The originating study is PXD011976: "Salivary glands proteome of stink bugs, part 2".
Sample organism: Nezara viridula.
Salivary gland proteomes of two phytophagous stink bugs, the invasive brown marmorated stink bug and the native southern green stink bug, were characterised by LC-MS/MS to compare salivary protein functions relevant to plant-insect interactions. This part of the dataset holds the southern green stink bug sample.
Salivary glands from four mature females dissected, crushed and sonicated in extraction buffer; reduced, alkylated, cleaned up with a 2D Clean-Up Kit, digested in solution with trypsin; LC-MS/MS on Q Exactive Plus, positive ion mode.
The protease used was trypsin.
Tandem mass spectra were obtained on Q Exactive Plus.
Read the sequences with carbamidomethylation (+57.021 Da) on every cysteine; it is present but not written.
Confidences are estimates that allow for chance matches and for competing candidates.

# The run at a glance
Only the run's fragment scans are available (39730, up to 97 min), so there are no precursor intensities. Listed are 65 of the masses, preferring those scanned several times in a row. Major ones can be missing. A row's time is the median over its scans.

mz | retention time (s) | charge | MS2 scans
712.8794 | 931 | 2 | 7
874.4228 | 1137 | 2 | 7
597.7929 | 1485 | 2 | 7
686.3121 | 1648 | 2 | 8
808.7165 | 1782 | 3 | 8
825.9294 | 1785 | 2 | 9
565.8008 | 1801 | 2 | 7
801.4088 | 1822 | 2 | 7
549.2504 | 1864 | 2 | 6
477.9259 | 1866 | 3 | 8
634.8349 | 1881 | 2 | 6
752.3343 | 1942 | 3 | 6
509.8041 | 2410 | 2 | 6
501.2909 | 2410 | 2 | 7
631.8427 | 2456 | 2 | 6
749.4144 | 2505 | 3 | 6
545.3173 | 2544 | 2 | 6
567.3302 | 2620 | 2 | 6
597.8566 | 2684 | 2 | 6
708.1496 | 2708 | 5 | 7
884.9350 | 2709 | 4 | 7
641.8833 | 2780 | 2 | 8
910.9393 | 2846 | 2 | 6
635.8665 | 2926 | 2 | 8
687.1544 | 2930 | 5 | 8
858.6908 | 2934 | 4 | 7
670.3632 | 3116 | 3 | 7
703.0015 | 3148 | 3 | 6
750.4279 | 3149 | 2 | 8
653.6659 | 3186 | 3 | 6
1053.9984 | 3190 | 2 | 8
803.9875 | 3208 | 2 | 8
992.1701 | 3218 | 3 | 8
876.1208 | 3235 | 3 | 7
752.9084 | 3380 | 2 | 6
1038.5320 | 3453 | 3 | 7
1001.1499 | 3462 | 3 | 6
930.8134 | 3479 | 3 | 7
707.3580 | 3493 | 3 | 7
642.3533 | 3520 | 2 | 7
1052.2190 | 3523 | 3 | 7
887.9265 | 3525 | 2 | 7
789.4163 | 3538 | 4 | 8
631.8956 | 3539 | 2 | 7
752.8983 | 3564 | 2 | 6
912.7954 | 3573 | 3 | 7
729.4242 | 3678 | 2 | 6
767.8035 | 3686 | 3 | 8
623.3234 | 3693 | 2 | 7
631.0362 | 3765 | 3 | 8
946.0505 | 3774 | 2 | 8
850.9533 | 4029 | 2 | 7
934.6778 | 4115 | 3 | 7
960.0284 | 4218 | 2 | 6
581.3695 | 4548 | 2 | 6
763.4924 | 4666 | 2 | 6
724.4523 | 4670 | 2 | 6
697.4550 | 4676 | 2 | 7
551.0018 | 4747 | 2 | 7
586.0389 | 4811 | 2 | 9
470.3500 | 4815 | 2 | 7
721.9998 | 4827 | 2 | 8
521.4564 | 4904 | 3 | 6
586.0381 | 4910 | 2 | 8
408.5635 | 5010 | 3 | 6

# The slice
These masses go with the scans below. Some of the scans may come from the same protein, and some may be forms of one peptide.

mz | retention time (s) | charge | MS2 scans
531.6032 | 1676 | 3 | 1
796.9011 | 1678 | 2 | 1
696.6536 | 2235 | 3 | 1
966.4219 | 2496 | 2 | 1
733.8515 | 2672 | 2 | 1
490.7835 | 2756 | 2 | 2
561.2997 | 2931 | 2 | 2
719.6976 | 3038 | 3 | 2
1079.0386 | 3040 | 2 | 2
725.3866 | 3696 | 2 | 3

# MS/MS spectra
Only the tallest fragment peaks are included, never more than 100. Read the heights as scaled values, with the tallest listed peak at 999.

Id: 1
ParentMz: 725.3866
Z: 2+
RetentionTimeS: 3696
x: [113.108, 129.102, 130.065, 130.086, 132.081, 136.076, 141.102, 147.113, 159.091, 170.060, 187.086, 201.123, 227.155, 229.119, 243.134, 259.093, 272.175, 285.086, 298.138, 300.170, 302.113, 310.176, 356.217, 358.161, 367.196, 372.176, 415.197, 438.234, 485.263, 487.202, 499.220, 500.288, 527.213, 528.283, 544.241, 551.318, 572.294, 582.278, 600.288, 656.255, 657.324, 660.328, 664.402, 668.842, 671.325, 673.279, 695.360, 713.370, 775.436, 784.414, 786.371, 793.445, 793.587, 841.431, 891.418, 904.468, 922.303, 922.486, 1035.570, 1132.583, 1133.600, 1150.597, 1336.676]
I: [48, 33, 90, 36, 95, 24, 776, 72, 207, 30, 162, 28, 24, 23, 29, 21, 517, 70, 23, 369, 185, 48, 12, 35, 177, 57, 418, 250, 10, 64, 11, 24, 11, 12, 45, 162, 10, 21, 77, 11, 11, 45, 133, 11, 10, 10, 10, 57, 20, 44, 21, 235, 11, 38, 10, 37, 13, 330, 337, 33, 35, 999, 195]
Marked peaks:
y(1)-H2O 129.102
y(1)-NH3 130.086
imm(Y) 136.076
y(1) 147.113
imm(W) 159.091
DL-CO internal 201.123
DL internal 229.119
LE internal 243.134
EE internal 259.093
a(2) 272.175
b(2) 300.170
WD internal 302.113
y(2) 310.176
ELL internal 356.217
DLE internal 358.161
y(3) 367.196
LEE internal 372.176
b(3) 415.197
y(4) 438.234
LEEL internal 485.263
DLEE internal 487.202
a(4) 500.288
b(4) 528.283
WDLE internal 544.241
y(5) 551.318
b(5) 657.324
y(11)-NH3 2+ 660.328
y(6) 664.402
y(11) 2+ 668.842
y(7)-H2O 775.436
b(6) 786.371
y(7) 793.445
y(8)-H2O 904.468
y(8) 922.486
y(9) 1035.570
y(10)-H2O 1132.583
y(10) 1150.597
y(11) 1336.676
Proposed sequence: IWDLEELLAGYK
Confidence: 99%
Other possibilities: none
Protein: Asparagine--tRNA ligase, cytoplasmic (NEZAVI_LOCUS14641, A0A9P0HSB9)

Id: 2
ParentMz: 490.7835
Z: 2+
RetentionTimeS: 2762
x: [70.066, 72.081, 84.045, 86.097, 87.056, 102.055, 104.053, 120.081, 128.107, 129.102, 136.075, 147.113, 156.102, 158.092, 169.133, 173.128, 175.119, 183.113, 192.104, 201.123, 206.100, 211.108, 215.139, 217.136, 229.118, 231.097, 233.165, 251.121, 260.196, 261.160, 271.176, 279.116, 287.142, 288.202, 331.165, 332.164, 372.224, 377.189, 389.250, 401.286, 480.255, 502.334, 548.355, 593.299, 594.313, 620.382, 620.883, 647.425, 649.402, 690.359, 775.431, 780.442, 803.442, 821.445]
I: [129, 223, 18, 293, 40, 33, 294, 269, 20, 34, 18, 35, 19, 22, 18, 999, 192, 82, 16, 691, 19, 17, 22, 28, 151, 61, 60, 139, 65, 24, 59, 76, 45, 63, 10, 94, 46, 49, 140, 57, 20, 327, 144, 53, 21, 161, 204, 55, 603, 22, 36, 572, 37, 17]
Marked peaks:
imm(L/I) 86.097
imm(M) 104.053
imm(F) 120.081
y(1)-NH3 158.092
a(2) 173.128
y(1) 175.119
b(2)-H2O 183.113
b(2) 201.123
IT internal 215.139
FI-CO internal 233.165
MF-CO internal 251.121
FI internal 261.160
y(2)-NH3 271.176
MF internal 279.116
y(2) 288.202
b(3) 332.164
y(3)-NH3 372.224
y(3) 389.250
y(4) 502.334
y(5) 649.402
y(6) 780.442
Proposed sequence: SLMFITLR
Confidence: 99%
Other possibilities: none
Protein: Asparagine--tRNA ligase, cytoplasmic (NEZAVI_LOCUS14641, A0A9P0HSB9)

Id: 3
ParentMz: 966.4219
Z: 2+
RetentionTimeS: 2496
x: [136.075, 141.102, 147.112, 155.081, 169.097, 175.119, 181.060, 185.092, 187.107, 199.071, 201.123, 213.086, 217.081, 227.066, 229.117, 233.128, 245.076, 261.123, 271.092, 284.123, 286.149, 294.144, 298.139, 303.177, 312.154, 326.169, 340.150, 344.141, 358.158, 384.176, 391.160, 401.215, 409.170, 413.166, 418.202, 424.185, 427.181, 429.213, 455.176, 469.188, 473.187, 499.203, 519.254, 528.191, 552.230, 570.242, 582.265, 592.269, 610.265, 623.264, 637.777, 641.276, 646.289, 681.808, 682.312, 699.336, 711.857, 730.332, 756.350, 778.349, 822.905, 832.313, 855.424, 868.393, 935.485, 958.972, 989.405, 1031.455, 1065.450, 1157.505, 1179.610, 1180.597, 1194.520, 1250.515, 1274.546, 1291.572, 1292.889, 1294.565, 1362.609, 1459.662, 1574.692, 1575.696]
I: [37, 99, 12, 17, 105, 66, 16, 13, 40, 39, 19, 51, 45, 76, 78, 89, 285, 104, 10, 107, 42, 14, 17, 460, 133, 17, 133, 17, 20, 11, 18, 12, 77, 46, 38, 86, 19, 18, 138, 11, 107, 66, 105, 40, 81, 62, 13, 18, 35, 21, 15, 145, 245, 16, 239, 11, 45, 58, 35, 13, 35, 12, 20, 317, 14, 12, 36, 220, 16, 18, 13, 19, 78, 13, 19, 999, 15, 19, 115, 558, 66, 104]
Marked peaks:
imm(Y) 136.075
PA-CO internal 141.102
PA internal 169.097
y(1) 175.119
DP-CO internal 185.092
DI-CO internal 201.123
DP internal 213.086
a(2) 217.081
b(2)-H2O 227.066
DI internal 229.117
PY-CO internal 233.128
b(2) 245.076
PY internal 261.123
DPA internal 284.123
y(2)-NH3 286.149
y(2) 303.177
IDP internal 326.169
b(3)-H2O 340.150
b(3) 358.158
y(3) 418.202
PYY internal 424.185
PAPY internal 429.213
b(4)-H2O 455.176
b(4) 473.187
y(4) 519.254
b(5)-H2O 552.230
b(5) 570.242
PYYW internal 610.265
b(6)-H2O 623.264
y(9)-NH3 2+ 637.777
b(6) 641.276
y(9) 2+ 646.289
y(10) 2+ 681.808
y(5) 682.312
y(11) 2+ 730.332
PAPYYW internal 778.349
y(6) 868.393
y(7) 1031.455
y(8) 1194.520
y(9)-NH3 1274.546
y(9) 1291.572
y(10) 1362.609
y(11) 1459.662
y(12) 1574.692
y(12) isotope 1575.696
Proposed sequence: EDIDPAPYYWYTDQR
Confidence: 99%
Other possibilities: none
Protein: Asparagine--tRNA ligase, cytoplasmic (NEZAVI_LOCUS14641, A0A9P0HSB9)

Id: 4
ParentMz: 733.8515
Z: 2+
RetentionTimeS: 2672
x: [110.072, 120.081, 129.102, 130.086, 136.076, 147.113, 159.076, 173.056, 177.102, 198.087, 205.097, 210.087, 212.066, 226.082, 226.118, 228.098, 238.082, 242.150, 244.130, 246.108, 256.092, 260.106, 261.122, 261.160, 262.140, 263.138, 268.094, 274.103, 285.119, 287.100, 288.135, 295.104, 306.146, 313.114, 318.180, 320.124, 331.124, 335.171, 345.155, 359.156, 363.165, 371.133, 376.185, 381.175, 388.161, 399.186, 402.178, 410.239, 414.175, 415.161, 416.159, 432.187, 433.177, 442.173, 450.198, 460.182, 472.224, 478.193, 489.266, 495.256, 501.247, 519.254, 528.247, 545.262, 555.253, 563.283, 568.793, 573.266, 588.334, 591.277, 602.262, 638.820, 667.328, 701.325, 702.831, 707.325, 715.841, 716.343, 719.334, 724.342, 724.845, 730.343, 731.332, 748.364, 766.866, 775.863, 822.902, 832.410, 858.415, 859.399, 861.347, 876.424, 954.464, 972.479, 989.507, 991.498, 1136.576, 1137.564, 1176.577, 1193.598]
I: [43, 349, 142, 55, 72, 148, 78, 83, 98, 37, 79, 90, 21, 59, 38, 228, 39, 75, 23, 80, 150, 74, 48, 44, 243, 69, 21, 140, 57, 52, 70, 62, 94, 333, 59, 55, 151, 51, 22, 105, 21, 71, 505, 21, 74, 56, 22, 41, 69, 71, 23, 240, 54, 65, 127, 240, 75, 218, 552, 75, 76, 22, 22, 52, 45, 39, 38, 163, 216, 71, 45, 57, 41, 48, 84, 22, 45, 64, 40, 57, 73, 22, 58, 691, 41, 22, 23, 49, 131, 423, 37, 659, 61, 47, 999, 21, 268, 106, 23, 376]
Marked peaks:
imm(F) 120.081
y(1)-H2O 129.102
y(1)-NH3 130.086
y(1) 147.113
GT internal 159.076
b(2) 173.056
GF-CO internal 177.102
GF internal 205.097
LQ internal 242.150
y(2)-H2O 244.130
a(3) 246.108
b(3)-H2O 256.092
CV internal 260.106
FL internal 261.160
y(2) 262.140
b(3) 274.103
TGF-H2O internal 288.135
TGF internal 306.146
b(4)-H2O 313.114
GFL internal 318.180
b(4) 331.124
y(3)-NH3 359.156
GTGF internal 363.165
y(3) 376.185
LQC internal 402.178
a(5) 450.198
b(5)-H2O 460.182
b(5) 478.193
y(4) 489.266
y(8) 2+ 495.256
LQCV internal 501.247
a(6) 563.283
y(9) 2+ 568.793
b(6)-H2O 573.266
y(5) 588.334
b(6) 591.277
y(11)-H2O 2+ 638.820
y(12)-H2O 2+ 667.328
b(7)-H2O 701.325
b(7) 719.334
prec-H2O 2+ 724.845
y(6)-NH3 731.332
y(6) 748.364
y(7)-H2O 858.415
y(7)-NH3 859.399
b(8)-H2O 861.347
y(7) 876.424
y(8)-NH3 972.479
y(8) 989.507
y(9) 1136.576
y(10)-NH3 1176.577
y(10) 1193.598
Proposed sequence: DGTGFLQCVLNDK
Confidence: 99%
Other possibilities: none
Protein: Asparagine--tRNA ligase, cytoplasmic (NEZAVI_LOCUS14641, A0A9P0HSB9)

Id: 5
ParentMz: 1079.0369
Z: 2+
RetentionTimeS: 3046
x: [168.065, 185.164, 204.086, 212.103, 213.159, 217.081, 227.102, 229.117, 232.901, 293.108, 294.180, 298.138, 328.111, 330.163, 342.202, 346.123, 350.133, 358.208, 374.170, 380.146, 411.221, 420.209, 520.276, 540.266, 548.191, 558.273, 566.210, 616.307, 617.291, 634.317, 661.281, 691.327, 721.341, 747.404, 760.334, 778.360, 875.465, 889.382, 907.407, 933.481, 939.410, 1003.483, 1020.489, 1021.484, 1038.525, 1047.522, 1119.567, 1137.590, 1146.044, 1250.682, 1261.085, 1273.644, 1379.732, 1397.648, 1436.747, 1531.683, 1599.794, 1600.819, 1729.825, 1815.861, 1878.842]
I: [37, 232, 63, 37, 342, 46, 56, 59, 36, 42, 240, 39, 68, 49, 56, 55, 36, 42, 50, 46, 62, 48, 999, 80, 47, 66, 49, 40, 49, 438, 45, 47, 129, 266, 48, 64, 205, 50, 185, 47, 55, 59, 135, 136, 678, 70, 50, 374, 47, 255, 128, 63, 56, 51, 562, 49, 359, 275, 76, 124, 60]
Marked peaks:
a(2) 185.164
NP internal 212.103
b(2) 213.159
ES internal 217.081
PE internal 227.102
y(2) 294.180
ESE-H2O internal 328.111
LES internal 330.163
b(3) 342.202
ESE internal 346.123
EYG internal 350.133
PEF internal 374.170
SEY internal 380.146
b(4)-H2O 411.221
y(4) 520.276
b(5)-H2O 540.266
b(5) 558.273
y(5)-H2O 616.307
y(5)-NH3 617.291
y(5) 634.317
b(6) 721.341
y(6) 747.404
b(7) 778.360
y(7) 875.465
b(8)-H2O 889.382
b(8) 907.407
b(9) 1020.489
y(8)-NH3 1021.484
y(8) 1038.525
b(10) 1119.567
y(9) 1137.590
y(10) 1250.682
y(11) 1379.732
y(12) 1436.747
y(13) 1599.794
y(15) 1815.861
Proposed sequence: VLESEYGELVYQLNPEFK
Confidence: 99%
Other possibilities: none
Protein: Asparagine--tRNA ligase, cytoplasmic (NEZAVI_LOCUS14641, A0A9P0HSB9)

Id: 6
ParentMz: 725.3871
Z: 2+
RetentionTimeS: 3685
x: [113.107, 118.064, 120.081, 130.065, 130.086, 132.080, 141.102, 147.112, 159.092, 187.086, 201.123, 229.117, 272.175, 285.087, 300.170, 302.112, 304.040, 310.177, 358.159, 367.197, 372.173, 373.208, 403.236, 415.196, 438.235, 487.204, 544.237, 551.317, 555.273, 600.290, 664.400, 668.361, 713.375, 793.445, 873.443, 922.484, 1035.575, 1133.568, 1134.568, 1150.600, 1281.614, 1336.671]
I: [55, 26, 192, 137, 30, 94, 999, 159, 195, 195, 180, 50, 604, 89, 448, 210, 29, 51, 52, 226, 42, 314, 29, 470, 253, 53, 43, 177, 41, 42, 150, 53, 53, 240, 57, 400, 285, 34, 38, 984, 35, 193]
Same precursor as scan 1 and at about the same time. The peaks in common include that scan's y(4), y(5), y(6), y(7), y(8), y(9), y(10) and y(11).
Marked peaks:
y(1)-NH3 130.086
y(1) 147.112
imm(W) 159.092
DL-CO internal 201.123
DL internal 229.117
a(2) 272.175
b(2) 300.170
WD internal 302.112
y(2) 310.177
DLE internal 358.159
y(3) 367.197
LEE internal 372.173
b(3) 415.196
y(4) 438.235
DLEE internal 487.204
WDLE internal 544.237
y(5) 551.317
y(6) 664.400
y(7) 793.445
y(8) 922.484
y(9) 1035.575
y(10)-NH3 1133.568
y(10)-NH3 isotope 1134.568
y(10) 1150.600
y(11) 1336.671
Proposed sequence: IWDLEELLAGYK
Confidence: 99%
Other possibilities: none
Protein: Asparagine--tRNA ligase, cytoplasmic (NEZAVI_LOCUS14641, A0A9P0HSB9)

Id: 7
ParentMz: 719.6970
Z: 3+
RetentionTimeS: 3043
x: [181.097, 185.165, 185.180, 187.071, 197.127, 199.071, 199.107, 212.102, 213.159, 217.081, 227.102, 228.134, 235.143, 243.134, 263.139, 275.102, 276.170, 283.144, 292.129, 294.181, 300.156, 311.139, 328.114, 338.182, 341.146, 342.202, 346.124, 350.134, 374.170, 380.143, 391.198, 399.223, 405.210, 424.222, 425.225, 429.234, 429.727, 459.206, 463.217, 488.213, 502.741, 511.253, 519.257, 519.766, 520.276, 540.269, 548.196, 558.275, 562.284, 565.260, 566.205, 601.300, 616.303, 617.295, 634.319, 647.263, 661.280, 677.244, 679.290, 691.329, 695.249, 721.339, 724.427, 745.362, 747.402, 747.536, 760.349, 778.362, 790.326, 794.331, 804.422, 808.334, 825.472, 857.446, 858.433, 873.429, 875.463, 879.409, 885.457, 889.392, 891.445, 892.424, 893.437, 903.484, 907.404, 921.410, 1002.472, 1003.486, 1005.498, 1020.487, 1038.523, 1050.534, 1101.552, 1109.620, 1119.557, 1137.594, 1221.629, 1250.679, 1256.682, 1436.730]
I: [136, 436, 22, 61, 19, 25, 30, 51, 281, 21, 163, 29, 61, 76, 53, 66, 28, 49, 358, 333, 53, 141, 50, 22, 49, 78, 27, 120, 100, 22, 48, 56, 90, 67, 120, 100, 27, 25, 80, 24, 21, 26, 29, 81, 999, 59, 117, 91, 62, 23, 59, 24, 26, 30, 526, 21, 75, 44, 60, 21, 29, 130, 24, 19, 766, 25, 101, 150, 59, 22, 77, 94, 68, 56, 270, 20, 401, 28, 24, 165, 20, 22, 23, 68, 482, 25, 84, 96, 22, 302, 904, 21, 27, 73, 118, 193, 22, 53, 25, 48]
Same neutral mass as scan 5, at another charge and at about the same time. Shared peaks include scan 5's y(4), y(5), y(6), y(7), y(8), y(9), y(10) and y(12).
Marked peaks:
a(2) 185.165
GE internal 187.071
ES-H2O internal 199.071
PE-CO internal 199.107
NP internal 212.102
b(2) 213.159
ES internal 217.081
PE internal 227.102
LN internal 228.134
VY-CO internal 235.143
LE internal 243.134
VY internal 263.139
y(2)-H2O 276.170
YQ internal 292.129
y(2) 294.181
GEL internal 300.156
ESE-H2O internal 328.114
NPE internal 341.146
b(3) 342.202
ESE internal 346.124
EYG internal 350.134
PEF internal 374.170
SEY internal 380.143
VYQ internal 391.198
GELV internal 399.223
y(3)-H2O 405.210
b(4) 429.234
LESE internal 459.206
YGEL internal 463.217
NPEF internal 488.213
y(8)-NH3 2+ 511.253
YQLN internal 519.257
y(8) 2+ 519.766
y(4) 520.276
b(5)-H2O 540.269
b(5) 558.275
y(5)-H2O 616.303
y(5)-NH3 617.295
y(5) 634.319
b(6) 721.339
y(6) 747.402
b(7)-H2O 760.349
b(7) 778.362
y(7)-H2O 857.446
y(7)-NH3 858.433
y(7) 875.463
a(8) 879.409
b(8)-H2O 889.392
b(8) 907.404
b(9)-H2O 1002.472
b(9) 1020.487
y(8) 1038.523
b(10)-H2O 1101.552
b(10) 1119.557
y(9) 1137.594
y(10) 1250.679
y(12) 1436.730
Proposed sequence: VLESEYGELVYQLNPEFK
Confidence: 99%
Other possibilities: none
Protein: Asparagine--tRNA ligase, cytoplasmic (NEZAVI_LOCUS14641, A0A9P0HSB9)

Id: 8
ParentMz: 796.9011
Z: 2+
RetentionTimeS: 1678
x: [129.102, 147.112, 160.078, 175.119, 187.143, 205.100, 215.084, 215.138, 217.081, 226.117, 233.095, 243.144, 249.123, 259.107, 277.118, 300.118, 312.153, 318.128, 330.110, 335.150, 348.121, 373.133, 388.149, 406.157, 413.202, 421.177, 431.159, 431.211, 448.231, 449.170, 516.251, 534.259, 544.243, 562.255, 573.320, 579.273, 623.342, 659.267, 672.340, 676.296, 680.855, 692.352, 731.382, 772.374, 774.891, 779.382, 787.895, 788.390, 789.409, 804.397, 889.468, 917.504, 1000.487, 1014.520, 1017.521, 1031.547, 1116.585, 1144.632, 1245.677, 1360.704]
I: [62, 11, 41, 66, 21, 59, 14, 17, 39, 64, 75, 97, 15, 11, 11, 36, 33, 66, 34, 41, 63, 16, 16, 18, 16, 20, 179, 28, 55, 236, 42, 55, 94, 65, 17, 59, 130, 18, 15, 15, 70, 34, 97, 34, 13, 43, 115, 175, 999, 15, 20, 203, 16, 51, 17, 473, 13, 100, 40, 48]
Marked peaks:
y(1) 175.119
TI-CO internal 187.143
a(2) 205.100
b(2)-H2O 215.084
TI internal 215.138
TD internal 217.081
b(2) 233.095
NK internal 243.144
TDT-H2O internal 300.118
TDT internal 318.128
b(3)-H2O 330.110
y(2) 335.150
b(3) 348.121
a(4) 421.177
b(4)-H2O 431.159
y(3)-NH3 431.211
y(3) 448.231
b(4) 449.170
a(5) 534.259
b(5)-H2O 544.243
b(5) 562.255
y(4) 579.273
y(10) 2+ 623.342
b(6)-NH3 659.267
y(11)-NH3 2+ 672.340
b(6) 676.296
y(11) 2+ 680.855
y(5) 692.352
y(12) 2+ 731.382
prec-H2O 2+ 787.895
prec-NH3 2+ 788.390
y(6) 789.409
b(7) 804.397
y(7) 917.504
b(9) 1014.520
y(8) 1031.547
y(9) 1144.632
y(10) 1245.677
y(11) 1360.704
Proposed sequence: MTDTINKPIMLCR
Confidence: 99%
Other possibilities: none
Protein: Asparagine--tRNA ligase, cytoplasmic (NEZAVI_LOCUS14641, A0A9P0HSB9)

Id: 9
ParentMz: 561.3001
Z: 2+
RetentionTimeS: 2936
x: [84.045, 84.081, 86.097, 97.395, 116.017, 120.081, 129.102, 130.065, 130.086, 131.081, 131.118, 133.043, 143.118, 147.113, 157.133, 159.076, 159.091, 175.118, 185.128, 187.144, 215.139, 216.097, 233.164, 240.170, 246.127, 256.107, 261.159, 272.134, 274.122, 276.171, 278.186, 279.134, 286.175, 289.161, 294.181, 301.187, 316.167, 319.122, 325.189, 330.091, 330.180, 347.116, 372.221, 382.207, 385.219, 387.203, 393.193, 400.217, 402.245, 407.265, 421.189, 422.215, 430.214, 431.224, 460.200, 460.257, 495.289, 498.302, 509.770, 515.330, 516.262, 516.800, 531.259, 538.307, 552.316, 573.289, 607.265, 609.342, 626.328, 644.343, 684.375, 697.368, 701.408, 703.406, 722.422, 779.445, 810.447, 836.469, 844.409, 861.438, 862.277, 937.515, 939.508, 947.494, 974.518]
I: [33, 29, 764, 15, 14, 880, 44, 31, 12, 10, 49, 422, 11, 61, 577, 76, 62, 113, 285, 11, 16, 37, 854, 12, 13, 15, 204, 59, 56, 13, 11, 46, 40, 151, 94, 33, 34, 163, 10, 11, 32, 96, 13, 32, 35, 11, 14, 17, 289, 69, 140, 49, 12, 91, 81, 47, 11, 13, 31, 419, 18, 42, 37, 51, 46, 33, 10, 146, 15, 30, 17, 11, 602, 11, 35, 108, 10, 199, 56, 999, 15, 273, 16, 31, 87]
Marked peaks:
imm(L/I) 86.097
imm(F) 120.081
imm(C(cam)) 133.043
imm(W) 159.091
y(1) 175.118
a(2) 233.164
LC-CO internal 246.127
b(2) 261.159
y(2)-NH3 272.134
LC internal 274.122
y(2) 289.161
CW-CO internal 319.122
CW internal 347.116
y(3)-NH3 385.219
a(3) 393.193
y(3) 402.245
b(3) 421.189
y(6) 2+ 431.224
LCW internal 460.200
y(4)-NH3 498.302
y(4) 515.330
b(4) 607.265
y(5)-NH3 684.375
y(5) 701.408
y(6)-NH3 844.409
y(6) 861.438
y(7) 974.518
Proposed sequence: FLCWLLNR
Confidence: 99%
Other possibilities: none
Protein: Asparagine--tRNA ligase, cytoplasmic (NEZAVI_LOCUS14641, A0A9P0HSB9)
Likely also present: ALTGGIAMLFK [z=2] - y(1) 147.113, b(2) 185.128, b(3) 286.175, y(2) 294.181, b(5) 400.217, y(3) 407.265, y(4) 538.307, y(5) 609.342, y(6) 722.422, y(7) 779.445, y(8) 836.469, y(9) 937.515

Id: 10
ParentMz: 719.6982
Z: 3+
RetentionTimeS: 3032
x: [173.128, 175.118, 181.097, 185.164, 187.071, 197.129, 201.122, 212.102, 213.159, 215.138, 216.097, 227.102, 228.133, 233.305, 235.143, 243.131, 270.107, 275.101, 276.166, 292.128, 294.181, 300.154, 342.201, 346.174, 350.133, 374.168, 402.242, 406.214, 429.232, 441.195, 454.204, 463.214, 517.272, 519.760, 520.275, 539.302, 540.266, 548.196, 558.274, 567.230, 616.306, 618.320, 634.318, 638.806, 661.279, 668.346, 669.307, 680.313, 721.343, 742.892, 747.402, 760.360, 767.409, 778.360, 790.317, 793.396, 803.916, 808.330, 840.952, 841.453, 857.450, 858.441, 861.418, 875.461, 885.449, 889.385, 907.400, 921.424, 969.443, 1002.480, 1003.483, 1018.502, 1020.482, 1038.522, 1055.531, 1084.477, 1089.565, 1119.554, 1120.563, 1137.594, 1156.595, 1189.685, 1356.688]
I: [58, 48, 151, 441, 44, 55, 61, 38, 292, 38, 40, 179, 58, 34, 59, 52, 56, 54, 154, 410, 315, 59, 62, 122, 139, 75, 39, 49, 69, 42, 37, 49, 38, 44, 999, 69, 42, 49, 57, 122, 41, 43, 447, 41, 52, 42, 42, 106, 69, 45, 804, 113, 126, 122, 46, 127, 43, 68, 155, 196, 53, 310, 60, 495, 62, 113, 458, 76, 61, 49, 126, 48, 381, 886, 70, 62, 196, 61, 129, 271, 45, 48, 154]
The same precursor as scan 7 and at about the same time. The peaks in common include that scan's y(2), y(4), y(5), y(6), y(7), y(8), y(8) 2+ and y(9).
Marked peaks:
a(2) 185.164
GE internal 187.071
NP internal 212.102
b(2) 213.159
LE-CO internal 215.138
PE internal 227.102
LN internal 228.133
LE internal 243.131
YQ internal 292.128
y(2) 294.181
GEL internal 300.154
b(3) 342.201
EYG internal 350.133
PEF internal 374.168
b(4) 429.232
YGEL internal 463.214
y(8) 2+ 519.760
y(4) 520.275
b(5)-H2O 540.266
b(5) 558.274
y(5)-H2O 616.306
y(5) 634.318
b(6) 721.343
y(6) 747.402
b(7) 778.360
y(7)-H2O 857.450
y(7)-NH3 858.441
y(7) 875.461
b(8)-H2O 889.385
b(8) 907.400
b(9)-H2O 1002.480
b(9) 1020.482
y(8) 1038.522
b(10) 1119.554
y(9)-NH3 1120.563
y(9) 1137.594
Proposed sequence: VLESEYGELVYQLNPEFK
Confidence: 99%
Other possibilities: none
Protein: Asparagine--tRNA ligase, cytoplasmic (NEZAVI_LOCUS14641, A0A9P0HSB9)

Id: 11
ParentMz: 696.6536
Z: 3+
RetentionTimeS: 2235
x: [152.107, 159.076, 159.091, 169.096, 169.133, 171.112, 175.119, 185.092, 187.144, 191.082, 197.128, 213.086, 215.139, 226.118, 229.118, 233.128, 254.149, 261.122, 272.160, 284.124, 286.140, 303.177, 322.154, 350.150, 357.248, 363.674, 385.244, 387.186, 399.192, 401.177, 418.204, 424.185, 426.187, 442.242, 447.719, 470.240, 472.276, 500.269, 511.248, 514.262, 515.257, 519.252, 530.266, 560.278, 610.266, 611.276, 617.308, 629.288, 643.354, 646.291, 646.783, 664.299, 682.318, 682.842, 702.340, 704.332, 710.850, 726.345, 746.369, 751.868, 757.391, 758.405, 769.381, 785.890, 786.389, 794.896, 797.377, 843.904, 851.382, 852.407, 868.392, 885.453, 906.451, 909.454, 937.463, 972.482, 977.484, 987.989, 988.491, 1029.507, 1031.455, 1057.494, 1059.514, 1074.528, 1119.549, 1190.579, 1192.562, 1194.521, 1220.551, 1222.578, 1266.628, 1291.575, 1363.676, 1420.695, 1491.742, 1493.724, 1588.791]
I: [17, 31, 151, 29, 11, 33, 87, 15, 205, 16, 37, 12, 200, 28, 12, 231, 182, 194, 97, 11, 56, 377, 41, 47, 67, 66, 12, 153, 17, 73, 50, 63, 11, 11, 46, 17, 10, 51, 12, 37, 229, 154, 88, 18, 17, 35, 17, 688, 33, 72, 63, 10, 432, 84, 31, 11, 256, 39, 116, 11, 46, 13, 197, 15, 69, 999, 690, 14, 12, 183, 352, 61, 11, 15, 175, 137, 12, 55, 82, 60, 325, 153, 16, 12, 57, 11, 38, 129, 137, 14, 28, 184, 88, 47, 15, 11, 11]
Against scan 3, the neutral mass is about 156.11 Da heavier. Recurring here: that scan's y(3), y(4), y(5), y(6), y(7), y(8), y(9) and y(9) 2+. Shifted by that mass: that scan's b(2) to 401.177 (b(3) here), b(3) to 514.262 (b(4) here), b(4) to 629.288 (b(5) here), b(5) to 726.345 (b(6) here), b(6) to 797.377 (b(7) here).
Marked peaks:
imm(W) 159.091
PA internal 169.096
y(1) 175.119
DP-CO internal 185.092
DP internal 213.086
DI internal 229.118
PY-CO internal 233.128
PY internal 261.122
DPA internal 284.124
y(2) 303.177
YW-CO internal 322.154
YW internal 350.150
b(6) 2+ 363.674
b(7) 2+ 399.192
b(3) 401.177
y(3) 418.204
PYY internal 424.185
y(6)-NH3 2+ 426.187
b(8) 2+ 447.719
b(4) 514.262
y(4) 519.252
PYYW internal 610.266
b(5)-H2O 611.276
b(5) 629.288
y(9) 2+ 646.291
y(5)-H2O 664.299
y(5) 682.318
b(6) 726.345
a(7) 769.381
b(7) 797.377
y(6) 868.392
y(7) 1031.455
b(9) 1057.494
a(10) 1192.562
y(8) 1194.521
b(10) 1220.551
y(9) 1291.575
Proposed sequence: REDIDPAPYYWYTDQR
Confidence: 99%
Other possibilities: none
Protein: Asparagine--tRNA ligase, cytoplasmic (NEZAVI_LOCUS14641, A0A9P0HSB9)

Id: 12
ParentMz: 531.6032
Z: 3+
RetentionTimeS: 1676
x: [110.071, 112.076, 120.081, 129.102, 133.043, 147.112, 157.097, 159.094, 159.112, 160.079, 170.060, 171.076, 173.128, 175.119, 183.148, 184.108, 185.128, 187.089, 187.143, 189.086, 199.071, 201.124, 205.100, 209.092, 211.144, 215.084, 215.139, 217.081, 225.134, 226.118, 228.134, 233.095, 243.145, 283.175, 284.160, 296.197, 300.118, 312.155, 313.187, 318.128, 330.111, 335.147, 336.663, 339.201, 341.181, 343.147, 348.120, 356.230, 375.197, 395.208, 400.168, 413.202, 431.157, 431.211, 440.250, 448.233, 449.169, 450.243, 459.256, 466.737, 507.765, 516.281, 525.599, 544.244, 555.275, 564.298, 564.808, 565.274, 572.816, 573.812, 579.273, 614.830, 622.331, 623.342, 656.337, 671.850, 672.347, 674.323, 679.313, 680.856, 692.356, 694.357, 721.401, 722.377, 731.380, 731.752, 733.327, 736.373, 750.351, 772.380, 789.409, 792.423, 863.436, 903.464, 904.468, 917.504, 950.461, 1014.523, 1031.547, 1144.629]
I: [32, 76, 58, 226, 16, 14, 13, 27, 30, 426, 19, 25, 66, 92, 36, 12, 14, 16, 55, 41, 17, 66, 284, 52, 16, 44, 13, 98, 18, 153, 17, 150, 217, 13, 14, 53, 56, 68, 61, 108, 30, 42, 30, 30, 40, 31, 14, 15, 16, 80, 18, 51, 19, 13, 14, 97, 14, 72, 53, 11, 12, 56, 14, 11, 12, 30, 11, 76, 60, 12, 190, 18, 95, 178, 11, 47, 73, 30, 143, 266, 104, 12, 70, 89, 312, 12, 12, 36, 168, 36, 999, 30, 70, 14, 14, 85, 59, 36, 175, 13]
Same neutral mass as scan 8, in a different charge state and at about the same time. The peaks in common include that scan's y(5), y(6), y(7), y(8), y(9), y(10) 2+, y(11) 2+ and y(12) 2+.
Marked peaks:
imm(C(cam)) 133.043
y(1) 175.119
PI-CO internal 183.148
TI-CO internal 187.143
TD-CO internal 189.086
TD-H2O internal 199.071
a(2) 205.100
PI internal 211.144
b(2)-H2O 215.084
TI internal 215.139
TD internal 217.081
IN internal 228.134
b(2) 233.095
NK internal 243.145
TDT-H2O internal 300.118
TDT internal 318.128
b(3)-H2O 330.111
y(2) 335.147
b(3) 348.120
INK internal 356.230
y(6) 2+ 395.208
b(4)-H2O 431.157
y(3)-NH3 431.211
y(3) 448.233
b(4) 449.169
y(7) 2+ 459.256
b(9) 2+ 507.765
y(8) 2+ 516.281
prec-H2O 3+ 525.599
b(5)-H2O 544.244
y(9) 2+ 572.816
y(4) 579.273
y(10)-NH3 2+ 614.830
y(10) 2+ 623.342
y(11)-H2O 2+ 671.850
y(11)-NH3 2+ 672.347
y(11) 2+ 680.856
y(5) 692.356
y(12)-H2O 2+ 722.377
y(12) 2+ 731.380
y(6)-NH3 772.380
y(6) 789.409
y(7) 917.504
b(9) 1014.523
y(8) 1031.547
y(9) 1144.629
Proposed sequence: MTDTINKPIMLCR
Confidence: 99%
Other possibilities: none
Protein: Asparagine--tRNA ligase, cytoplasmic (NEZAVI_LOCUS14641, A0A9P0HSB9)

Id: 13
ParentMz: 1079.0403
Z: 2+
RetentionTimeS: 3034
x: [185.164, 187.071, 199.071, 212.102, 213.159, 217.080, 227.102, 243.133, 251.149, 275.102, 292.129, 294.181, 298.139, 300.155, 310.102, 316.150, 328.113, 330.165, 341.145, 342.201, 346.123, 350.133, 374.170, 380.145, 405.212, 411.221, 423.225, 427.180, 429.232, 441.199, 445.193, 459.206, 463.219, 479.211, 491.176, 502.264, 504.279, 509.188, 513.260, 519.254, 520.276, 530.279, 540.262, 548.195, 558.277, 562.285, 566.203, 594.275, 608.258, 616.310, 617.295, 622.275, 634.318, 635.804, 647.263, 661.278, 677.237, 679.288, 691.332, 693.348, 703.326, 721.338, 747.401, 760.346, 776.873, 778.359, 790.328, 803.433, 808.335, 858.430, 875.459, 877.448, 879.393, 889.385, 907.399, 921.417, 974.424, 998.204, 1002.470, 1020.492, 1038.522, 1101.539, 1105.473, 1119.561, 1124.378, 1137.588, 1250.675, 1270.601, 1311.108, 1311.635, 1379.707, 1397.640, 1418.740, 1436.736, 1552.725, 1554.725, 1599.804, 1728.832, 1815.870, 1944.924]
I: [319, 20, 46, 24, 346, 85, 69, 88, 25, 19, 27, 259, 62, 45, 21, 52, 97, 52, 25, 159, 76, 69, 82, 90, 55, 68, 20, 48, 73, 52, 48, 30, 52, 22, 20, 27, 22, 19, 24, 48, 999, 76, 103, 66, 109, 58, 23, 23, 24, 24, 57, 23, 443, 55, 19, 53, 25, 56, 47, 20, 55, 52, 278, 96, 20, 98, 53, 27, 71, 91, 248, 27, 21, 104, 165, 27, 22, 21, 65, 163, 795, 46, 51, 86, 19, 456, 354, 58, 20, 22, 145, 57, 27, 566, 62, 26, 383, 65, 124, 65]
Same neutral mass as scan 7, in a different charge state and at about the same time. Recurring here: scan 7's y(4), y(5), y(6), y(7), y(8), y(9), y(10) and y(12).
Marked peaks:
a(2) 185.164
GE internal 187.071
ES-H2O internal 199.071
NP internal 212.102
b(2) 213.159
ES internal 217.080
PE internal 227.102
LE internal 243.133
YQ internal 292.129
y(2) 294.181
GEL internal 300.155
ESE-H2O internal 328.113
LES internal 330.165
NPE internal 341.145
b(3) 342.201
ESE internal 346.123
EYG internal 350.133
PEF internal 374.170
SEY internal 380.145
y(3)-H2O 405.212
b(4)-H2O 411.221
y(3) 423.225
b(4) 429.232
LESE internal 459.206
YGEL internal 463.219
y(4)-H2O 502.264
LVYQ internal 504.279
ESEY internal 509.188
YQLN internal 519.254
y(4) 520.276
a(5) 530.279
b(5)-H2O 540.262
b(5) 558.277
y(5)-H2O 616.310
y(5)-NH3 617.295
y(5) 634.318
a(6) 693.348
b(6)-H2O 703.326
b(6) 721.338
y(6) 747.401
b(7)-H2O 760.346
b(7) 778.359
y(7)-NH3 858.430
y(7) 875.459
b(8)-H2O 889.385
b(8) 907.399
b(9)-H2O 1002.470
b(9) 1020.492
y(8) 1038.522
b(10)-H2O 1101.539
b(10) 1119.561
y(9) 1137.588
y(10) 1250.675
y(11) 1379.707
y(12)-H2O 1418.740
y(12) 1436.736
y(13) 1599.804
y(14) 1728.832
y(15) 1815.870
y(16) 1944.924
Proposed sequence: VLESEYGELVYQLNPEFK
Confidence: 99%
Other possibilities: none
Protein: Asparagine--tRNA ligase, cytoplasmic (NEZAVI_LOCUS14641, A0A9P0HSB9)

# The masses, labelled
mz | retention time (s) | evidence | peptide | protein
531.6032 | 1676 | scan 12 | MTDTINKPIMLCR | Asparagine--tRNA ligase, cytoplasmic (A0A9P0HSB9)
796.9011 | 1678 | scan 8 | MTDTINKPIMLCR | Asparagine--tRNA ligase, cytoplasmic (A0A9P0HSB9)
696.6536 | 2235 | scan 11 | REDIDPAPYYWYTDQR | Asparagine--tRNA ligase, cytoplasmic (A0A9P0HSB9)
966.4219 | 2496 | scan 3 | EDIDPAPYYWYTDQR | Asparagine--tRNA ligase, cytoplasmic (A0A9P0HSB9)
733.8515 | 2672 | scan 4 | DGTGFLQCVLNDK | Asparagine--tRNA ligase, cytoplasmic (A0A9P0HSB9)
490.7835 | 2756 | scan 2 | SLMFITLR | Asparagine--tRNA ligase, cytoplasmic (A0A9P0HSB9)
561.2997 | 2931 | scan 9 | FLCWLLNR | Asparagine--tRNA ligase, cytoplasmic (A0A9P0HSB9)
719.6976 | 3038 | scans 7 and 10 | VLESEYGELVYQLNPEFK | Asparagine--tRNA ligase, cytoplasmic (A0A9P0HSB9)
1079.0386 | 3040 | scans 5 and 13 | VLESEYGELVYQLNPEFK | Asparagine--tRNA ligase, cytoplasmic (A0A9P0HSB9)
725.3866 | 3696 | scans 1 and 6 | IWDLEELLAGYK | Asparagine--tRNA ligase, cytoplasmic (A0A9P0HSB9)

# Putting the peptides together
- Scans 1, 2, 3, 4, 5, 6, 7, 8, 9, 10, 11, 12 and 13: 8 peptides of Asparagine--tRNA ligase, cytoplasmic (NEZAVI_LOCUS14641, A0A9P0HSB9). These scans cover residues 151-171, 373-390, 435-447, 487-514 and 531-538 of its 556 residues.